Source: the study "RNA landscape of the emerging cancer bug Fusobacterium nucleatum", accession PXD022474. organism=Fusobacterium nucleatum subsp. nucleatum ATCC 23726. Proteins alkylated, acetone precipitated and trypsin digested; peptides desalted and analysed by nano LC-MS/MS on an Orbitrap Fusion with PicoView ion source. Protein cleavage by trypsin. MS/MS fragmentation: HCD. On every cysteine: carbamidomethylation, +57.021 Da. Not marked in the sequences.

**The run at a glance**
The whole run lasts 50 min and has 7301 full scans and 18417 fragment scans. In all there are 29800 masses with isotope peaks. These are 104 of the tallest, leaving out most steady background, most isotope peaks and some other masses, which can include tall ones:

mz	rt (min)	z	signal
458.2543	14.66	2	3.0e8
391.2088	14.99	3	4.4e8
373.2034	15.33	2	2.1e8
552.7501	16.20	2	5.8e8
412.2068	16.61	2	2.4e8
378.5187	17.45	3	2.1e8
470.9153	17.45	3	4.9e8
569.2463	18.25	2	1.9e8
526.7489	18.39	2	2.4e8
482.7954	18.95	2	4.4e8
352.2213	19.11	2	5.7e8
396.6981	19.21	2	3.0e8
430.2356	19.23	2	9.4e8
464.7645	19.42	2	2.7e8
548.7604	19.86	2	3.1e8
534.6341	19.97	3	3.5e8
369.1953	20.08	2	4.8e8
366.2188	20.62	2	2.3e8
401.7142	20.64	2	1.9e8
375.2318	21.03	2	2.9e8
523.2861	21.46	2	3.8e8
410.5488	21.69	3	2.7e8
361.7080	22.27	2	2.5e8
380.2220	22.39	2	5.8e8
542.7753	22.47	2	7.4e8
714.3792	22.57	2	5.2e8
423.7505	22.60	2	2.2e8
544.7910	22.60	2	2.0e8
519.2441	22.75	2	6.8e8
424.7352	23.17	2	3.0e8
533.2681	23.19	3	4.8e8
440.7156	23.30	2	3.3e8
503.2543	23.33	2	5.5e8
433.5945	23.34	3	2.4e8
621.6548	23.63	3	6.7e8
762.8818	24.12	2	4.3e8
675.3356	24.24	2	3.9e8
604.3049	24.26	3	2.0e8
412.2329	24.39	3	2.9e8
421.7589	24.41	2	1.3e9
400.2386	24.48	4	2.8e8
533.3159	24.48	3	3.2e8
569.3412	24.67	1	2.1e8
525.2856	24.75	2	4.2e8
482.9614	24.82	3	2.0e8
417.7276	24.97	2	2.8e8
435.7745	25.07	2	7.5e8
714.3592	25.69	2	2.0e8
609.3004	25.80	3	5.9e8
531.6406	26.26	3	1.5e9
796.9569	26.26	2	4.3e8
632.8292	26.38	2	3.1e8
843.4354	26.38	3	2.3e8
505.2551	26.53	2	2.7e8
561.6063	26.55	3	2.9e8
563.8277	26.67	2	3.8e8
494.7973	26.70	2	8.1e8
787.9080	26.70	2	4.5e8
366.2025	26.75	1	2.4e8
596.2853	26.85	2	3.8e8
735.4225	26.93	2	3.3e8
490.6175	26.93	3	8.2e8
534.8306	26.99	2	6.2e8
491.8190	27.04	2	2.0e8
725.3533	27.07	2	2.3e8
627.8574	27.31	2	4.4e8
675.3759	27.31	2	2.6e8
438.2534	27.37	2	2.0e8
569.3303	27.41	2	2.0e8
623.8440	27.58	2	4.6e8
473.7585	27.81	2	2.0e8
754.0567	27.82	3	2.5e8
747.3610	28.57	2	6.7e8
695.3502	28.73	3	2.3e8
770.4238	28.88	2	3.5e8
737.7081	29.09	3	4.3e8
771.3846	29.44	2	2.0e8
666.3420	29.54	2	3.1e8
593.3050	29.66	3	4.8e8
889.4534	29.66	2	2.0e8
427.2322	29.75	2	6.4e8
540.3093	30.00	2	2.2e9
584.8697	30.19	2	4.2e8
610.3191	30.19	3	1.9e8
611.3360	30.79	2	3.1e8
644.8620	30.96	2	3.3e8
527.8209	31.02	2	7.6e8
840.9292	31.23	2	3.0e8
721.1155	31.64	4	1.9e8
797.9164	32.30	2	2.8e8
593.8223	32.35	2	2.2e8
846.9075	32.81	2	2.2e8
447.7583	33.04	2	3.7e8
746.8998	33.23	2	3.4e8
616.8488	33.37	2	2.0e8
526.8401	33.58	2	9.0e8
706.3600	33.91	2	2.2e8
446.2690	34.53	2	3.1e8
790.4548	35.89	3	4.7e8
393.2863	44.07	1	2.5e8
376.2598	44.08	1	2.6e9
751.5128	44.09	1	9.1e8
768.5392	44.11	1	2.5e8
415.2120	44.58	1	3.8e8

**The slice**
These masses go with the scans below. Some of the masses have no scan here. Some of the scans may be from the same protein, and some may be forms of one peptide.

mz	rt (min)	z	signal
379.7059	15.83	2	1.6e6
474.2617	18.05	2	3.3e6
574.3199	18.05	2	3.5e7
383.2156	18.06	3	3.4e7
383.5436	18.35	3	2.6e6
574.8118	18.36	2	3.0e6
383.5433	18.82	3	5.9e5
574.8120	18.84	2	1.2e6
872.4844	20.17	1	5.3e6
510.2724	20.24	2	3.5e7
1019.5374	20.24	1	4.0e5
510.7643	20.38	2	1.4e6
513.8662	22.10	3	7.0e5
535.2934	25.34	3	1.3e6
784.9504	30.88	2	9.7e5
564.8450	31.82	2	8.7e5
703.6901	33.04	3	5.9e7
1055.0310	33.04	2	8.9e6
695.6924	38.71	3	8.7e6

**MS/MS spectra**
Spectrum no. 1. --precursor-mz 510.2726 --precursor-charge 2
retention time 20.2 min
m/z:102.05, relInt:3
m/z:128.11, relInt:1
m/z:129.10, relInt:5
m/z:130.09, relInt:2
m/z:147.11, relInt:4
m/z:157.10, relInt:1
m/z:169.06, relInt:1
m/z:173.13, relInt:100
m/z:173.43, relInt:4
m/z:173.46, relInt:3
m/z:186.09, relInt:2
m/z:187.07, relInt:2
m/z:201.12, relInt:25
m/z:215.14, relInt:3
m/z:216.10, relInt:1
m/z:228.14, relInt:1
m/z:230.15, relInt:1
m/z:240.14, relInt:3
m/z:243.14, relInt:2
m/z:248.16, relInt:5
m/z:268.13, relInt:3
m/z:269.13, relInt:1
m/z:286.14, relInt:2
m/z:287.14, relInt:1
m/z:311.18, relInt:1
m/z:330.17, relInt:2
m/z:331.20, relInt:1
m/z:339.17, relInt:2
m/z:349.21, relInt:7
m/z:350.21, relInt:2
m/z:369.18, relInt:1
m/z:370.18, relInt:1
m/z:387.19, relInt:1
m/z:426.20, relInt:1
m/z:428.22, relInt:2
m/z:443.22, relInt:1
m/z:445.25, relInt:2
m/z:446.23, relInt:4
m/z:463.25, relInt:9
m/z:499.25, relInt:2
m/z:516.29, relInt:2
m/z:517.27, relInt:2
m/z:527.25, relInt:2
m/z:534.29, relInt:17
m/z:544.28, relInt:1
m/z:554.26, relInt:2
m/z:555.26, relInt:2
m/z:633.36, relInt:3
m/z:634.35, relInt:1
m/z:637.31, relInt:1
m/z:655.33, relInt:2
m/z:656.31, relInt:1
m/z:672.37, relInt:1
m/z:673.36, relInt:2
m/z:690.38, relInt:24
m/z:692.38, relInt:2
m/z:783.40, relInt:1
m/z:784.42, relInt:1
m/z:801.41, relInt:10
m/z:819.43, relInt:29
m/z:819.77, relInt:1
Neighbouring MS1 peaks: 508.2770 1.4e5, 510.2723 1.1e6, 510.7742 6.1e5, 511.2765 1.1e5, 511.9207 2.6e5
First choice: SLEGVANTTK - 0.99
What each peak is: 102.05 = immonium E | 129.10 = y1-H2O | 130.09 = y1-NH3 | 147.11 = y1 | 157.10 = internal-GV | 169.06 = internal-EG-H2O | 173.13 = a2 | 186.09 = internal-AN | 187.07 = internal-EG | 201.12 = b2 | 215.14 = internal-LE-CO | 216.10 = internal-NT | 230.15 = y2-H2O | 243.14 = internal-LE | 248.16 = y2 | 269.13 = internal-ANT-H2O | 287.14 = internal-ANT | 330.17 = b3 | 331.20 = y3-H2O | 349.21 = y3 | 369.18 = b4-H2O | 387.19 = b4 | 445.25 = y4-H2O | 446.23 = y4-NH3 | 463.25 = y4 | 516.29 = y5-H2O | 517.27 = y5-NH3 | 534.29 = y5 | 633.36 = y6 | 672.37 = y7-H2O | 673.36 = y7-NH3 | 690.38 = y7 | 801.41 = y8-H2O | 819.43 = y8

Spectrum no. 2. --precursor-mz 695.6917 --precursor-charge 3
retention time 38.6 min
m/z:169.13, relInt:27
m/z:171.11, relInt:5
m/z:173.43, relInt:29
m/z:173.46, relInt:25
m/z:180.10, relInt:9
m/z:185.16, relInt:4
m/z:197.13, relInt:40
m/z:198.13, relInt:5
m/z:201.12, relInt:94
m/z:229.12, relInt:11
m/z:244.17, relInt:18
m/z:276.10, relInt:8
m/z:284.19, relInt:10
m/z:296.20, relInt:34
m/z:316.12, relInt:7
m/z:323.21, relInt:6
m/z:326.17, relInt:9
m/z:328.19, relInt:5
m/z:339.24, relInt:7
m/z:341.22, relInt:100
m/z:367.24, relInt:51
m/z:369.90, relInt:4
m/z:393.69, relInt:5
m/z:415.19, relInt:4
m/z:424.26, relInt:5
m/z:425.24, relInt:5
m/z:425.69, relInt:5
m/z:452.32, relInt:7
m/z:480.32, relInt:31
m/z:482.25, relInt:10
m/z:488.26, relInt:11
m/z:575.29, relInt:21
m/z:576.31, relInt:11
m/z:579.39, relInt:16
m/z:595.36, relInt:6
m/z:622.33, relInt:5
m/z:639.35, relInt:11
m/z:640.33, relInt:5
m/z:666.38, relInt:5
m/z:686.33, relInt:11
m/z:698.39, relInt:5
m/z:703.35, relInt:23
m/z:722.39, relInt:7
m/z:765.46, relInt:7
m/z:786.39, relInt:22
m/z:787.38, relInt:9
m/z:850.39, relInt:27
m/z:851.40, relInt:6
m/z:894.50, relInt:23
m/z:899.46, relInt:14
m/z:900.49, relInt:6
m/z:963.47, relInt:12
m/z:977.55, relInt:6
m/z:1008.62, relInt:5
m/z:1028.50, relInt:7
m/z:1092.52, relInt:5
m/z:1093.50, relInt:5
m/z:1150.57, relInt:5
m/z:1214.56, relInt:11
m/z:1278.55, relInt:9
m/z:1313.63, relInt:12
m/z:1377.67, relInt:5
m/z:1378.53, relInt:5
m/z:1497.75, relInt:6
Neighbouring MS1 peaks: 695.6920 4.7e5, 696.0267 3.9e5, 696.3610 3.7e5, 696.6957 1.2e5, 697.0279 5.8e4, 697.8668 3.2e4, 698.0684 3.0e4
First choice: DIPVVAIVDAELM(+15.99)QSM(+15.99)PPK - 0.99
What each peak is: 169.13 = internal-PV-CO | 171.11 = y3++ | 197.13 = internal-PV | 201.12 = a2 | 229.12 = b2 | 244.17 = y2 | 276.10 = internal-M(+15.99)Q | 296.20 = internal-PVV | 316.12 = internal-DAE | 326.17 = b3 | 328.19 = internal-IVD | 341.22 = y3 | 367.24 = internal-PVVA | 424.26 = y4-CH4SO | 425.24 = b4 | 425.69 = y7++ | 480.32 = internal-PVVAI | 482.25 = y8++ | 488.26 = y4 | 575.29 = y5 | 639.35 = y6-CH4SO | 686.33 = y6-NH3 | 703.35 = y6 | 786.39 = y7-CH4SO | 850.39 = y7 | 899.46 = y8-CH4SO | 963.47 = y8 | 1092.52 = y9 | 1278.55 = y11

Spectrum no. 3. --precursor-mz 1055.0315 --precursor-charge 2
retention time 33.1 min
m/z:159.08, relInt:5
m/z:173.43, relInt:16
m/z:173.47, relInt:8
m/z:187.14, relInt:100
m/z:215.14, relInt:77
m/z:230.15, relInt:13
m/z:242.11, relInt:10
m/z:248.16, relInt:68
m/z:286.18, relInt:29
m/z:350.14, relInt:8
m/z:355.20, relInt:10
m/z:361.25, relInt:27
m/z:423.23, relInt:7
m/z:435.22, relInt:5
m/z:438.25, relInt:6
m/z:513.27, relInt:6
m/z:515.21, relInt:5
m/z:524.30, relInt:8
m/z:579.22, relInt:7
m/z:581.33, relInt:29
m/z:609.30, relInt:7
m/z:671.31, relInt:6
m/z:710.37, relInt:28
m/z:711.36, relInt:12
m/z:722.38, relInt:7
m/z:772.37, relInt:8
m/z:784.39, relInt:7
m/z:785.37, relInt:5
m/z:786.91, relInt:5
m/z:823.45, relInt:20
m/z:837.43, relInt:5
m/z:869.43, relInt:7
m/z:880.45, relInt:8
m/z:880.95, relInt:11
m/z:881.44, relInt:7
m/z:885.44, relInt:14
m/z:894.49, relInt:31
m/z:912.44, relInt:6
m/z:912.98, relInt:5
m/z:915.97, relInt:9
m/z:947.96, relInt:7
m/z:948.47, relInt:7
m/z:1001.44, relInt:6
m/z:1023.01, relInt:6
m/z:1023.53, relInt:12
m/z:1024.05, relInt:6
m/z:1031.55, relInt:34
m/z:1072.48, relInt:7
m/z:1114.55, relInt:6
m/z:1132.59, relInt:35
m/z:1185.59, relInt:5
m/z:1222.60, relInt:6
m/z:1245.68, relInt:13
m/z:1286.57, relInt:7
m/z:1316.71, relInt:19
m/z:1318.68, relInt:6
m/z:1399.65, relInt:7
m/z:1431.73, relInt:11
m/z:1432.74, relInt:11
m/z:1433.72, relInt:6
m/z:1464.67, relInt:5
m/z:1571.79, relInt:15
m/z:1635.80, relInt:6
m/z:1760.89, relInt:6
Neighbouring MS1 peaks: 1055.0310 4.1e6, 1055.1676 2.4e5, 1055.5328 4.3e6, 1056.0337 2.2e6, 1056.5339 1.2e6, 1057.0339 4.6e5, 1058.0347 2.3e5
First choice: TIASTGM(+15.99)DALTHAIEGYITK - 0.99
What each peak is: 159.08 = internal-AS | 187.14 = a2 | 215.14 = b2 | 230.15 = y2-H2O | 248.16 = y2 | 286.18 = b3 | 355.20 = b4-H2O | 361.25 = y3 | 423.23 = internal-ALTH | 513.27 = b6-H2O | 524.30 = y4 | 581.33 = y5 | 710.37 = y6 | 784.39 = b16-H2O++ | 823.45 = y7 | 894.49 = y8 | 912.44 = y17++ | 947.96 = y18++ | 1031.55 = y9 | 1132.59 = y10 | 1222.60 = b13-CH4SO | 1245.68 = y11 | 1286.57 = b13 | 1316.71 = y12 | 1431.73 = y13 | 1432.74 = y13 M+1 | 1571.79 = y15-CH4SO | 1635.80 = y15

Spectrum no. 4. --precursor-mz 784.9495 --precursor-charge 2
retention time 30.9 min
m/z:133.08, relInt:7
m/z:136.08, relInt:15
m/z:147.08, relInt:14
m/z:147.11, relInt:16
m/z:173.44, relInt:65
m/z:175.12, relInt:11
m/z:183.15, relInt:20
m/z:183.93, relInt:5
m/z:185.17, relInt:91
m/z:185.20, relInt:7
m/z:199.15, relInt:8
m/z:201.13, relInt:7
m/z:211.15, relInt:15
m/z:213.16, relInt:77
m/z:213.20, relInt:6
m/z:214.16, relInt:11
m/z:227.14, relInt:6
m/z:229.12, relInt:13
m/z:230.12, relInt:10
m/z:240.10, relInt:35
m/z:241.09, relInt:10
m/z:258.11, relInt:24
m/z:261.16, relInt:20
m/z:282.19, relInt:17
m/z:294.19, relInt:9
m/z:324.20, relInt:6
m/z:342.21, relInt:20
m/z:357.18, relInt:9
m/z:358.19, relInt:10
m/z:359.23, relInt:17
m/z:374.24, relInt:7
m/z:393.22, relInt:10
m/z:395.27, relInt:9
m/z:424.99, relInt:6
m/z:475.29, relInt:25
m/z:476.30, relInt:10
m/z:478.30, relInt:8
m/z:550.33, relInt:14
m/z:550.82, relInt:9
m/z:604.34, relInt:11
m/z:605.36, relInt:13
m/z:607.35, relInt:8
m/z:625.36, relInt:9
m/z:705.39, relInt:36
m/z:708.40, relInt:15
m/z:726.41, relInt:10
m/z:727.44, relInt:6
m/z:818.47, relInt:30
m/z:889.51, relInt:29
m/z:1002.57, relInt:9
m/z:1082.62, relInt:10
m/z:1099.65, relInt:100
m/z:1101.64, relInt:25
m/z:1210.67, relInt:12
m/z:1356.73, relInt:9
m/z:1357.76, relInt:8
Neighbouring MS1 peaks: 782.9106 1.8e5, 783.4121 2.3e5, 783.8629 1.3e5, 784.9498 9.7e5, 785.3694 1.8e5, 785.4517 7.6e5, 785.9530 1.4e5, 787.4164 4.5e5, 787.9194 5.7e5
First choice: IVEQPLALTETLNK - 0.99
What each peak is: 147.11 = y1 | 183.15 = internal-PL-CO | 185.17 = a2 | 201.13 = internal-VE-CO | 211.15 = internal-PL | 213.16 = b2 | 229.12 = internal-VE | 230.12 = internal-EQ-CO | 240.10 = internal-EQ-H2O | 258.11 = internal-EQ | 261.16 = y2 | 282.19 = internal-PLA | 324.20 = b3-H2O | 342.21 = b3 | 374.24 = y3 | 395.27 = internal-PLAL | 475.29 = y4 | 550.33 = y10++ | 604.34 = y5 | 605.36 = y11-H2O++ | 625.36 = internal-PLALTE | 705.39 = y6 | 818.47 = y7 | 889.51 = y8 | 1082.62 = y10-NH3 | 1099.65 = y10 | 1210.67 = y11-NH3

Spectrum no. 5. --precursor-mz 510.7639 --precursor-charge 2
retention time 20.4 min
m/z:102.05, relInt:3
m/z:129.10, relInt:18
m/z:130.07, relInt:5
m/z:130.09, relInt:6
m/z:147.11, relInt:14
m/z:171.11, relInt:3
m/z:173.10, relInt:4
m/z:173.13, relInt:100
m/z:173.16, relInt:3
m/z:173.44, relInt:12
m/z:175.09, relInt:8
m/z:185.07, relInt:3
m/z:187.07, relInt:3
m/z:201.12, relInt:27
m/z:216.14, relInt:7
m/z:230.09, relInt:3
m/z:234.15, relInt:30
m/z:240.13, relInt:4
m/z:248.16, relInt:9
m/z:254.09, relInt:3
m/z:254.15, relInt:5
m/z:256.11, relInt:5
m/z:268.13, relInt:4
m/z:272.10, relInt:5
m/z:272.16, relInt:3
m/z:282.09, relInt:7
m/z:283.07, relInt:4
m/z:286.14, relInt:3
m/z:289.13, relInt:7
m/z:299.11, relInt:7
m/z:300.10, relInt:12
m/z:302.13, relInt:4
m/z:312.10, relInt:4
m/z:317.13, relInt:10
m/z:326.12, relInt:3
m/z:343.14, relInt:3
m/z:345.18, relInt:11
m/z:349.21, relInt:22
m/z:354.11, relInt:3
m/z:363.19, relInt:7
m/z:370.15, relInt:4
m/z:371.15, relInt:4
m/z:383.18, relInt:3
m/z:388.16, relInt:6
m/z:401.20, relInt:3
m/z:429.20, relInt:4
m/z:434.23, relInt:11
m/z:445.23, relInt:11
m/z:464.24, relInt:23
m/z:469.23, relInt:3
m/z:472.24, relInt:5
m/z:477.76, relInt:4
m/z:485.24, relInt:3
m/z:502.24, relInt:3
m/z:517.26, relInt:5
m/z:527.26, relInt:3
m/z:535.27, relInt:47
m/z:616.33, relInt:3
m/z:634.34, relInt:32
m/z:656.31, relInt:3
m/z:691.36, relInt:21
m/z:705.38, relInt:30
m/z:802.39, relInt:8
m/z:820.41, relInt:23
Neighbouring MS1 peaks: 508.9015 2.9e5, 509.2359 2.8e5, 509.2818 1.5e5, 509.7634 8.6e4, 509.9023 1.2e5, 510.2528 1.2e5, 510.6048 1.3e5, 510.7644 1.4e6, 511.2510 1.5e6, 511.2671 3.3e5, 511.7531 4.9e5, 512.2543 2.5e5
Against scan 1, the neutral mass is about 0.98 Da heavier. Recurring here: scan 1's b2, y1, y2 and y3. Shifted by that mass: scan 1's y4 to 464.24, y5 to 535.27, y6 to 634.34, y7 to 691.36, y8 to 820.41.
First choice: SLEGVAN(+0.98)TTK - 0.99
What each peak is: 102.05 = immonium E | 129.10 = y1-H2O | 130.09 = y1-NH3 | 147.11 = y1 | 171.11 = internal-VA | 173.13 = a2 | 187.07 = internal-EG | 201.12 = b2 | 248.16 = y2 | 286.14 = internal-EGV | 349.21 = y3 | 464.24 = y4 | 517.26 = y5-H2O | 535.27 = y5 | 616.33 = y6-H2O | 634.34 = y6 | 691.36 = y7 | 802.39 = y8-H2O | 820.41 = y8

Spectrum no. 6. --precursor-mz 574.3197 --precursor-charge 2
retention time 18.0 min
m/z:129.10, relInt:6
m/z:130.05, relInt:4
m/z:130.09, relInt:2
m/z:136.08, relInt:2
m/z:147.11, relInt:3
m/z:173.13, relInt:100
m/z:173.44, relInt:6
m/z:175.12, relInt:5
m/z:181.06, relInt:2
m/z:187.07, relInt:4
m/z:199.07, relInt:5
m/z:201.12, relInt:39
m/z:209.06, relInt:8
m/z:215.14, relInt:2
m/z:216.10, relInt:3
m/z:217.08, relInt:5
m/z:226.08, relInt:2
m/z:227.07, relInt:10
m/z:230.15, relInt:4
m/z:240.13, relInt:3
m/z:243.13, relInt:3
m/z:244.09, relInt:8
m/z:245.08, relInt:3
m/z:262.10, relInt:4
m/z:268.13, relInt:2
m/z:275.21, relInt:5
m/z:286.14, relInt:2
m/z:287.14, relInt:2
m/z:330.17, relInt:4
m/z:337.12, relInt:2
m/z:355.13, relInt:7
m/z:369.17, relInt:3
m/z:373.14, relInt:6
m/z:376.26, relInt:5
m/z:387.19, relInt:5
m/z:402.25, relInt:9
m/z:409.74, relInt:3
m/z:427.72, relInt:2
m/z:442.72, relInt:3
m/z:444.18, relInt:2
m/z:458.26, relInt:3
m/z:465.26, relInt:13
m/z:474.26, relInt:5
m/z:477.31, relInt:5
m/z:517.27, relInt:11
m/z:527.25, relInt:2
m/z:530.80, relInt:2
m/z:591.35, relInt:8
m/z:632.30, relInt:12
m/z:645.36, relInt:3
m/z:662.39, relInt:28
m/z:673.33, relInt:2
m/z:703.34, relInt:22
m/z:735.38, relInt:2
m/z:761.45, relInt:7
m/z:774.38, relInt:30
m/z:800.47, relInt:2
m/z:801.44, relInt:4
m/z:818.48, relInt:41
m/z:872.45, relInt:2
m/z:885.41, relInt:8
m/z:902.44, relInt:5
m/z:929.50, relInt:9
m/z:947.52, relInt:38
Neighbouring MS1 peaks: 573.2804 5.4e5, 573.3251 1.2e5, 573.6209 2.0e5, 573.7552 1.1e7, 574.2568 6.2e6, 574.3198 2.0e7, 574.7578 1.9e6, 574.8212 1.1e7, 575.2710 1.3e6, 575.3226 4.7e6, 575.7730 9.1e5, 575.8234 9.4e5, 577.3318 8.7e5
Relative to scan 1, this peptide measures about 128.09 Da heavier. Shared peaks include scan 1's b2, b3, b4 and y1. Moved by the same mass: scan 1's y2 to 376.26 (y3 here), y3 to 477.31 (y4 here), y4 to 591.35 (y5 here), y5 to 662.39 (y6 here), y6 to 761.45 (y7 here).
First choice: SLEGVANTTKK - 0.99
What each peak is: 129.10 = y1-H2O | 130.09 = y1-NH3 | 147.11 = y1 | 173.13 = a2 | 187.07 = internal-EG | 201.12 = b2 | 215.14 = internal-LE-CO | 216.10 = internal-NT | 230.15 = internal-TK | 243.13 = internal-LE | 268.13 = internal-EGV-H2O | 275.21 = y2 | 286.14 = internal-EGV | 330.17 = b3 | 369.17 = b4-H2O | 376.26 = y3 | 387.19 = b4 | 409.74 = y8++ | 465.26 = y9-H2O++ | 474.26 = y9++ | 477.31 = y4 | 530.80 = y10++ | 591.35 = y5 | 645.36 = y6-NH3 | 662.39 = y6 | 761.45 = y7 | 800.47 = y8-H2O | 801.44 = y8-NH3 | 818.48 = y8 | 929.50 = y9-H2O | 947.52 = y9

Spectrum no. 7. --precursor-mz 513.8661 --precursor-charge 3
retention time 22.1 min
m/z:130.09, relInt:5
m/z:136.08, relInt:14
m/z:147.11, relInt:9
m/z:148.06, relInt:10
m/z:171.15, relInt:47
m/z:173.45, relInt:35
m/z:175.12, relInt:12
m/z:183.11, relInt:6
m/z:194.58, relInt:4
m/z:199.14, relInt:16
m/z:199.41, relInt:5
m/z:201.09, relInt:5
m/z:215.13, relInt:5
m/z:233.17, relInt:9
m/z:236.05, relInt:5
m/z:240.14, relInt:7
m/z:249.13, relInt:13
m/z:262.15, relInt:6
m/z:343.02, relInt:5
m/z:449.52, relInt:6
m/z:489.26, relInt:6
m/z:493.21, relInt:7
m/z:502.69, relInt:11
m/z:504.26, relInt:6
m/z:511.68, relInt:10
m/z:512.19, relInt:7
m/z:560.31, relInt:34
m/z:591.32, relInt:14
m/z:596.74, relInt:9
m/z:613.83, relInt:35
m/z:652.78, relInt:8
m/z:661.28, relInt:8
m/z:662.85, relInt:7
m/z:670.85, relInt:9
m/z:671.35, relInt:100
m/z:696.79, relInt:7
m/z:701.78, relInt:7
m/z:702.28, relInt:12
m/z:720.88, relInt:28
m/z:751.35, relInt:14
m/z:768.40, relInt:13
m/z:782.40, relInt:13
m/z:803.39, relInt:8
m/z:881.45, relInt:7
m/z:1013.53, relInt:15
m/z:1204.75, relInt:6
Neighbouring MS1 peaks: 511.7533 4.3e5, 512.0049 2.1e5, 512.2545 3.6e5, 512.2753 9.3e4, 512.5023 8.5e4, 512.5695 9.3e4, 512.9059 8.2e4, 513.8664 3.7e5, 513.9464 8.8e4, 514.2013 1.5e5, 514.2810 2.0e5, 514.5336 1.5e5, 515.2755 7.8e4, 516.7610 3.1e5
First choice: unidentified

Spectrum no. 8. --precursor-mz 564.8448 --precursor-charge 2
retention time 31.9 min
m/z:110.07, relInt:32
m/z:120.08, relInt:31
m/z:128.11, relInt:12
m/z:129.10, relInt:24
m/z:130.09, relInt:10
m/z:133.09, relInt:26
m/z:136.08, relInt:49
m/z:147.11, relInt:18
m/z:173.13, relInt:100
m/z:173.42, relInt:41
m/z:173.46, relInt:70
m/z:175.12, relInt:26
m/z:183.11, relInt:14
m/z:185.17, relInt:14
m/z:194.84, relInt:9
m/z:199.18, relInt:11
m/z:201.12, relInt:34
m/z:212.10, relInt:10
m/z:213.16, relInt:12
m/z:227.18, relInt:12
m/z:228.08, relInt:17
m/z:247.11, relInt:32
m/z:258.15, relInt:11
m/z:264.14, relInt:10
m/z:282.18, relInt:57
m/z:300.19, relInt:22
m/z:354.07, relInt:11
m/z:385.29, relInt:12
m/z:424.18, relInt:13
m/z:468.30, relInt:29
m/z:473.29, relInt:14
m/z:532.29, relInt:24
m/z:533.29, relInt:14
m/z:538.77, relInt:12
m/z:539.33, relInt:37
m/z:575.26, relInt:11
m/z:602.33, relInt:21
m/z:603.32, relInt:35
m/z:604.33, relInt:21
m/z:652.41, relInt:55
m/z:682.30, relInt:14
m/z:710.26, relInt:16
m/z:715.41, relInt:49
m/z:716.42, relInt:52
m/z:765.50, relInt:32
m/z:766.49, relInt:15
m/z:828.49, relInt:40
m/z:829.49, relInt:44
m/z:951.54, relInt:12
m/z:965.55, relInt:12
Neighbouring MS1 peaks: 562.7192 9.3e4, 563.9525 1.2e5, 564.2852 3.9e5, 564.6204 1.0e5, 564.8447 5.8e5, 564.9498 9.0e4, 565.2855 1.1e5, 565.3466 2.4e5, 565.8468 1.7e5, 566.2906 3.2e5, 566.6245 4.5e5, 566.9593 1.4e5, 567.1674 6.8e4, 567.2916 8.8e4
First choice: ISVILAPLM(+15.99)R - 0.99
What each peak is: 173.13 = a2 | 175.12 = y1 | 183.11 = b2-H2O | 201.12 = b2 | 282.18 = b3-H2O | 300.19 = b3 | 532.29 = y4 | 539.33 = y5-CH4SO | 603.32 = y5 | 652.41 = y6-CH4SO | 716.42 = y6 | 765.50 = y7-CH4SO | 829.49 = y7

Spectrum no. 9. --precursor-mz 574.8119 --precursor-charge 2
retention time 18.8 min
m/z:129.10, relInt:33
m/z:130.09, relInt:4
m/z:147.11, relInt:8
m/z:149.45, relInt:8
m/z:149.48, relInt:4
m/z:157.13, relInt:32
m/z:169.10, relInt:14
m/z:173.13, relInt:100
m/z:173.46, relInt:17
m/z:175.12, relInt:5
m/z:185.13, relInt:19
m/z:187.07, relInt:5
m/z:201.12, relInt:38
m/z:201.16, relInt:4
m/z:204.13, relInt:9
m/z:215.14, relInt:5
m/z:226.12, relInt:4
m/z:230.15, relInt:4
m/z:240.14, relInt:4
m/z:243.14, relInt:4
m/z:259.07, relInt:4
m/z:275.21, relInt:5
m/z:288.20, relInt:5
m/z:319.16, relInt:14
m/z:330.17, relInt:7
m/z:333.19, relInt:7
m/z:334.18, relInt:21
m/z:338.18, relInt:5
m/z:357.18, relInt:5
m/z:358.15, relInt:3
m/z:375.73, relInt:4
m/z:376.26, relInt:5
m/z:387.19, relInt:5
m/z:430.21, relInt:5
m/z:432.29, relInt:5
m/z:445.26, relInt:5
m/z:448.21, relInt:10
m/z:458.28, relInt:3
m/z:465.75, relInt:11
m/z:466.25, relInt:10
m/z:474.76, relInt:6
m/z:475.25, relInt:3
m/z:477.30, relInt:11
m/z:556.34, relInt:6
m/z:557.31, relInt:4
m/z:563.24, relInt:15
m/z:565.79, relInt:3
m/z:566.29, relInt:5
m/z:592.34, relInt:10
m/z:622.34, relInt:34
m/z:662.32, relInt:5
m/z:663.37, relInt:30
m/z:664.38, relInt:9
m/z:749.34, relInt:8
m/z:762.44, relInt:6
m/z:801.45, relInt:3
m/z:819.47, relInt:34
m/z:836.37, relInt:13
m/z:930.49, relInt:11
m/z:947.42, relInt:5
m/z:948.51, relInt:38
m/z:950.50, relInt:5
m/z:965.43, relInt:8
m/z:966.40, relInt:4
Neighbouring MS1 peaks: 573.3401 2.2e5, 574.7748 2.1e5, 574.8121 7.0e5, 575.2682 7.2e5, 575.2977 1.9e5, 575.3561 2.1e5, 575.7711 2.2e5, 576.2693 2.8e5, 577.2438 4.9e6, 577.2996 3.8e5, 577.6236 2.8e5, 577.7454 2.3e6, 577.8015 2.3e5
Against scan 6, the neutral mass is about 0.98 Da heavier. The peaks in common include scan 6's b2, b3, b4, y1, y2, y3 and y4. Shifted by that mass: that scan's y5 to 592.34, y6 to 663.37, y7 to 762.44, y8 to 819.47, y9 to 948.51.
First choice: SLEGVAN(+0.98)TTKK - 0.99
What each peak is: 129.10 = y1-H2O | 130.09 = y1-NH3 | 147.11 = y1 | 173.13 = a2 | 187.07 = internal-EG | 201.12 = b2 | 230.15 = internal-TK | 275.21 = y2 | 330.17 = b3 | 357.18 = internal-EGVA | 376.26 = y3 | 387.19 = b4 | 465.75 = y9-H2O++ | 466.25 = y9-NH3++ | 474.76 = y9++ | 477.30 = y4 | 592.34 = y5 | 663.37 = y6 | 762.44 = y7 | 801.45 = y8-H2O | 819.47 = y8 | 930.49 = y9-H2O | 948.51 = y9

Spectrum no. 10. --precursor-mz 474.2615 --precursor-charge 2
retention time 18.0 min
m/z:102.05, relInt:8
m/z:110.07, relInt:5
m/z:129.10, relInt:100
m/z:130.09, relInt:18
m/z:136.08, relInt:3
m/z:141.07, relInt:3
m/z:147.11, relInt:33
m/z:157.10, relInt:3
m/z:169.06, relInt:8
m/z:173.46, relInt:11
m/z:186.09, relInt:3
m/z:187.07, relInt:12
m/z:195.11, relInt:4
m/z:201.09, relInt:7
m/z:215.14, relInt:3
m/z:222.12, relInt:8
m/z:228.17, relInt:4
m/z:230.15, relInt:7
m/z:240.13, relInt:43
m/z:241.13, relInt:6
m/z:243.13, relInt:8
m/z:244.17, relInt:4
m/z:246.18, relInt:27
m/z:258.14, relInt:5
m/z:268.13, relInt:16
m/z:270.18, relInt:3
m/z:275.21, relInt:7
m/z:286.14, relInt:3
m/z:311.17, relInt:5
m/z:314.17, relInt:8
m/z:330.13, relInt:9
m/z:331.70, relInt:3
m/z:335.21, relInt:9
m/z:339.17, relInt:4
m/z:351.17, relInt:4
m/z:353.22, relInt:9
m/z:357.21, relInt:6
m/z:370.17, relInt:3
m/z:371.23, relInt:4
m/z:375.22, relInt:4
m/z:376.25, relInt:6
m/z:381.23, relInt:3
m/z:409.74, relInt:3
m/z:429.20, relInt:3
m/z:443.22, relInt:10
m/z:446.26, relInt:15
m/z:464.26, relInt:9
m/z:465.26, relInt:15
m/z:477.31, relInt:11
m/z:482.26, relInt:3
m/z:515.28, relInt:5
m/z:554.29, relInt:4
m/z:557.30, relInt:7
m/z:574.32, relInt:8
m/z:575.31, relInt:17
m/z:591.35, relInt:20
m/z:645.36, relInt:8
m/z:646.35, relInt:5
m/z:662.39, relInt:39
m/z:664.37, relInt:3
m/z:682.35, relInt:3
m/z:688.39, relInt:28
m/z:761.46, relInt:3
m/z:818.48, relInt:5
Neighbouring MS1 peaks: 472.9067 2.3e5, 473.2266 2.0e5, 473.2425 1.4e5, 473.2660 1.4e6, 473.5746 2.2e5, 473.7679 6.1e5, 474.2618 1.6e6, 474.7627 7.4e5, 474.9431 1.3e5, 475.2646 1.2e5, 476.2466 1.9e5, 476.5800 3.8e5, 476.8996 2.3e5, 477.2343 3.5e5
Against scan 6, this peptide measures about 200.12 Da lighter. The two peak together, so the shorter may have broken off the longer in the ion source. Shared peaks include that scan's y2, y3, y4, y5, y6, y7, y8 and y8++. Moved by the same mass: scan 6's b4 to 187.07 (b2 here).
First choice: EGVANTTKK - 0.99
What each peak is: 102.05 = a1 | 129.10 = y1-H2O | 130.09 = y1-NH3 | 147.11 = y1 | 169.06 = b2-H2O | 187.07 = b2 | 230.15 = y4-H2O++ | 258.14 = a3 | 268.13 = b3-H2O | 275.21 = y2 | 286.14 = b3 | 331.70 = y6++ | 339.17 = b4-H2O | 376.25 = y3 | 381.23 = y7++ | 409.74 = y8++ | 465.26 = p-H2O++ | 477.31 = y4 | 574.32 = y5-NH3 | 591.35 = y5 | 645.36 = y6-NH3 | 662.39 = y6 | 761.46 = y7 | 818.48 = y8

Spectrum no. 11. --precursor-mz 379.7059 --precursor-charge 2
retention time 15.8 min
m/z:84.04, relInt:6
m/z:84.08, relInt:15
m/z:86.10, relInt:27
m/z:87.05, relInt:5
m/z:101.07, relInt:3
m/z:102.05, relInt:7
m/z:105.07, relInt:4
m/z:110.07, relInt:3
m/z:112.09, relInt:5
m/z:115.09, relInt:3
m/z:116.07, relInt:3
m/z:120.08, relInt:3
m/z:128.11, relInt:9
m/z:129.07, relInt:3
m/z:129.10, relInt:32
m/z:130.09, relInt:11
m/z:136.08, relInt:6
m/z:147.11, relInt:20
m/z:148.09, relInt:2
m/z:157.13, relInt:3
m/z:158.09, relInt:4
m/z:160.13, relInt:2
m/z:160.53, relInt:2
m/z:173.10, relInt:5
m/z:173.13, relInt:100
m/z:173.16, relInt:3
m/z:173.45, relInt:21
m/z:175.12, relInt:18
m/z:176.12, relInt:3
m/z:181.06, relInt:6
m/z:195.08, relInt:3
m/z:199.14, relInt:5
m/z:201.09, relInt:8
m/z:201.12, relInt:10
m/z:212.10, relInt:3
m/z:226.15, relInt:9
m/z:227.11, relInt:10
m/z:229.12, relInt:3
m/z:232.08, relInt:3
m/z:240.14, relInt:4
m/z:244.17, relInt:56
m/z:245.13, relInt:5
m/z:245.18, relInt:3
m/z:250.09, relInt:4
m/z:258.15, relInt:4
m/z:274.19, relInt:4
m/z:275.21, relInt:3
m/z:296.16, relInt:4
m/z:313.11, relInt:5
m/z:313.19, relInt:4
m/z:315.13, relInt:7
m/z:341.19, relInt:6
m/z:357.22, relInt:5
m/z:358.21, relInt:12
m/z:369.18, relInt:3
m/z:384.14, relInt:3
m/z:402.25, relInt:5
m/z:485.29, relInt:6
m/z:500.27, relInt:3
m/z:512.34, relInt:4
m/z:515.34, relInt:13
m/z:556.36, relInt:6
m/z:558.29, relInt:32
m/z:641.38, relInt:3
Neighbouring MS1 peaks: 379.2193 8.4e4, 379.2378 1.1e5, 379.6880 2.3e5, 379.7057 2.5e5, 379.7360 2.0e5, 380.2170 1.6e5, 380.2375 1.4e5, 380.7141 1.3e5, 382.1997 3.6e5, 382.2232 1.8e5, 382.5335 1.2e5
First choice: SIAENPK - 0.80
What each peak is: 84.04 = immonium E-H2O | 84.08 = immonium K-NH3 | 86.10 = immonium L/I | 87.05 = immonium N | 102.05 = immonium E | 129.10 = y1-H2O | 130.09 = y1-NH3 | 147.11 = y1 | 173.13 = a2 | 201.09 = internal-AE | 201.12 = b2 | 212.10 = internal-NP | 226.15 = y2-H2O | 244.17 = y2 | 315.13 = internal-AEN | 341.19 = y3-NH3 | 358.21 = y3 | 558.29 = y5

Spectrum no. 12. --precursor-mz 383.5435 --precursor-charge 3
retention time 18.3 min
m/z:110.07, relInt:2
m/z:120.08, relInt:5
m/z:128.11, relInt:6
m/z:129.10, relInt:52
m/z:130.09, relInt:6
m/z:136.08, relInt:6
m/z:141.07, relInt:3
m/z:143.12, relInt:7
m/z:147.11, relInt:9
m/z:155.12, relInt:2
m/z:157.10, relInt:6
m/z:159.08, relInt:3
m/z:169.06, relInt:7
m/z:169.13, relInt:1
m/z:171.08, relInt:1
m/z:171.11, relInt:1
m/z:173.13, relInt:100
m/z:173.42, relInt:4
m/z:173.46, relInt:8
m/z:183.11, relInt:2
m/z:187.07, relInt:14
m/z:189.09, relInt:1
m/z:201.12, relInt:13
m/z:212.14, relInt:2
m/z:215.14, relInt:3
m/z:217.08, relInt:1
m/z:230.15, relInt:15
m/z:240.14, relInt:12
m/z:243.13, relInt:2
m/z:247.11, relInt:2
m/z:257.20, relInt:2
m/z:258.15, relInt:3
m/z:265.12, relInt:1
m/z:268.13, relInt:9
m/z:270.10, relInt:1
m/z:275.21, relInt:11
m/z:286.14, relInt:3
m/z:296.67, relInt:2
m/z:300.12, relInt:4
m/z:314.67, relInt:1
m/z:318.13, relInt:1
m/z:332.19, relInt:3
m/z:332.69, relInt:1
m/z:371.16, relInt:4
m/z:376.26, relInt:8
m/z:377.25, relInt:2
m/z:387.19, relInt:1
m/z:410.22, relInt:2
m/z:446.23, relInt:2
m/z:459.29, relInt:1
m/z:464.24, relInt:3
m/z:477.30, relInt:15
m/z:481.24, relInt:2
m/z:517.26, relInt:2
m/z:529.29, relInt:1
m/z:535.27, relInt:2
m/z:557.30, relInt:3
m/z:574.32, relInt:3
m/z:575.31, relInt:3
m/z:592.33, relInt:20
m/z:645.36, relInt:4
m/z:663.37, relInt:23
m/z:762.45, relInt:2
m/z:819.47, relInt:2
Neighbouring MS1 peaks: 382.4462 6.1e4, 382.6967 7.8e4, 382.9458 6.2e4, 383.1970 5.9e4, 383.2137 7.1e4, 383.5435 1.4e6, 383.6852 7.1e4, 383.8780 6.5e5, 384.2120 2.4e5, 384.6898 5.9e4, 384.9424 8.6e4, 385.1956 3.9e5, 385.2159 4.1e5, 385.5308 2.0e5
The same neutral mass as scan 9, in a different charge state and at about the same time. Recurring here: scan 9's b4, y1, y2, y3, y4, y5, y6 and y7.
First choice: SLEGVAN(+0.98)TTKK - 0.99
What each peak is: 129.10 = y1-H2O | 130.09 = y1-NH3 | 143.12 = internal-VA-CO | 147.11 = y1 | 157.10 = internal-GV | 159.08 = internal-EG-CO | 169.06 = internal-EG-H2O | 171.11 = internal-VA | 173.13 = a2 | 183.11 = b2-H2O | 187.07 = internal-EG | 189.09 = internal-N(+0.98)T-CO | 201.12 = b2 | 215.14 = internal-LE-CO | 217.08 = internal-N(+0.98)T | 230.15 = y4-H2O++ | 243.13 = internal-LE | 257.20 = y2-H2O | 268.13 = internal-EGV-H2O | 275.21 = y2 | 286.14 = internal-EGV | 296.67 = y5++ | 318.13 = internal-N(+0.98)TT | 332.19 = y6++ | 376.26 = y3 | 387.19 = b4 | 477.30 = y4 | 557.30 = b6 | 574.32 = y5-H2O | 575.31 = y5-NH3 | 592.33 = y5 | 645.36 = y6-H2O | 663.37 = y6 | 762.45 = y7

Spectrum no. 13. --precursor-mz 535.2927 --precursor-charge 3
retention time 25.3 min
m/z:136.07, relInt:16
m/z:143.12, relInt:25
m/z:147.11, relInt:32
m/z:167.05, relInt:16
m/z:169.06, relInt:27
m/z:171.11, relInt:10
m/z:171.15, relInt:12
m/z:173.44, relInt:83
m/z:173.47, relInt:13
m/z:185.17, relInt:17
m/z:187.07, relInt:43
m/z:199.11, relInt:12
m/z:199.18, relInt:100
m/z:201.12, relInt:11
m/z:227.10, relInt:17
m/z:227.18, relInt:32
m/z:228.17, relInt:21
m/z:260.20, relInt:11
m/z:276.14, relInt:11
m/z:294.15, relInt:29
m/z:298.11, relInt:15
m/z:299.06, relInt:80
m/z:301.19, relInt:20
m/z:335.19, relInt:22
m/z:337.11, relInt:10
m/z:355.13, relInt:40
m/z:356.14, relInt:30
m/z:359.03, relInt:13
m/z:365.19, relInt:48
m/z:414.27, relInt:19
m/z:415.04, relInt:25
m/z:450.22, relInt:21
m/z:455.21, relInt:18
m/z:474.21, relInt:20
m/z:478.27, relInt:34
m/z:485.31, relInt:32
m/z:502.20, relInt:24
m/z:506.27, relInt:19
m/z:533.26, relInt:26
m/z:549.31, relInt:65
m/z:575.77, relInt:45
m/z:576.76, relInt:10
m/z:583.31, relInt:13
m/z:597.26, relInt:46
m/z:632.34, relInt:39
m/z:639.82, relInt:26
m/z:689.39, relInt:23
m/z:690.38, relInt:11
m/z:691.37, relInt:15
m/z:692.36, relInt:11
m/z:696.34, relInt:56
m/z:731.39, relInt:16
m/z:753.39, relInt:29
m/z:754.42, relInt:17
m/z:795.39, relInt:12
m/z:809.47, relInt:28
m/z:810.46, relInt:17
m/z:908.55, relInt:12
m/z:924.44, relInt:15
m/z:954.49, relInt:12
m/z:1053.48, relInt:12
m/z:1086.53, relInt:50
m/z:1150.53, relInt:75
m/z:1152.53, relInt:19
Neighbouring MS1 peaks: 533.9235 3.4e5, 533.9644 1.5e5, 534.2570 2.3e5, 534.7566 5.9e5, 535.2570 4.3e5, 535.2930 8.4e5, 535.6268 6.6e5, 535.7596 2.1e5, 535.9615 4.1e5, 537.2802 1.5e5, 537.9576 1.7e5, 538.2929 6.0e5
First choice: LLVKPEEVVM(+15.99)DTSK - 0.99
What each peak is: 147.11 = y1 | 199.18 = a2 | 227.18 = b2 | 335.19 = y3 | 450.22 = y4 | 455.21 = internal-PEEV | 533.26 = y5-CH4SO | 575.77 = y10++ | 597.26 = y5 | 639.82 = y11++ | 795.39 = y7 | 809.47 = b7 | 908.55 = b8 | 924.44 = y8 | 1053.48 = y9 | 1086.53 = y10-CH4SO | 1150.53 = y10

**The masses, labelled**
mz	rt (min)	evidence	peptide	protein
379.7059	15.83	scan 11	SIAENPK (uncertain)	citF, if the peptide is right
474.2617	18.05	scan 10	EGVANTTKK	Alcohol dehydrogenase, iron-dependent (D5RB58)
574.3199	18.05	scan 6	SLEGVANTTKK	Alcohol dehydrogenase, iron-dependent (D5RB58)
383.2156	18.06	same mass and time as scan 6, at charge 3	SLEGVANTTKK	Alcohol dehydrogenase, iron-dependent (D5RB58)
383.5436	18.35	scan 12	SLEGVAN(+0.98)TTKK	Alcohol dehydrogenase, iron-dependent (D5RB58)
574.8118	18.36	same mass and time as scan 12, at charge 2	SLEGVAN(+0.98)TTKK	Alcohol dehydrogenase, iron-dependent (D5RB58)
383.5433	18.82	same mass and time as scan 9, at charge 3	SLEGVAN(+0.98)TTKK	Alcohol dehydrogenase, iron-dependent (D5RB58)
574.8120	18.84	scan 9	SLEGVAN(+0.98)TTKK	Alcohol dehydrogenase, iron-dependent (D5RB58)
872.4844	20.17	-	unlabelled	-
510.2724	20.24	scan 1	SLEGVANTTK	Alcohol dehydrogenase, iron-dependent (D5RB58)
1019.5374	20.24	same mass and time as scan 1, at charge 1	SLEGVANTTK	Alcohol dehydrogenase, iron-dependent (D5RB58)
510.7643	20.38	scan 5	SLEGVAN(+0.98)TTK	Alcohol dehydrogenase, iron-dependent (D5RB58)
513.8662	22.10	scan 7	unlabelled	-
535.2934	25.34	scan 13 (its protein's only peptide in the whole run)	LLVKPEEVVM(+15.99)DTSK	atoE (rests on one peptide)
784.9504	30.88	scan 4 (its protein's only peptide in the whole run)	IVEQPLALTETLNK	rpsI (rests on one peptide)
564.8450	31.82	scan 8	ISVILAPLM(+15.99)R	citF
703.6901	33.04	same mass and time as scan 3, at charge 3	TIASTGM(+15.99)DALTHAIEGYITK	Alcohol dehydrogenase, iron-dependent (D5RB58)
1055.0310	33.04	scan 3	TIASTGM(+15.99)DALTHAIEGYITK	Alcohol dehydrogenase, iron-dependent (D5RB58)
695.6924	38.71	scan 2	DIPVVAIVDAELM(+15.99)QSM(+15.99)PPK	Alcohol dehydrogenase, iron-dependent (D5RB58)

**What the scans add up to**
- Scans 1, 2, 3, 5, 6, 9, 10 and 12: 5 peptides of Alcohol dehydrogenase, iron-dependent (HMPREF0397_0443, D5RB58). These scans cover residues 119-129 and 168-206 of its 234 residues.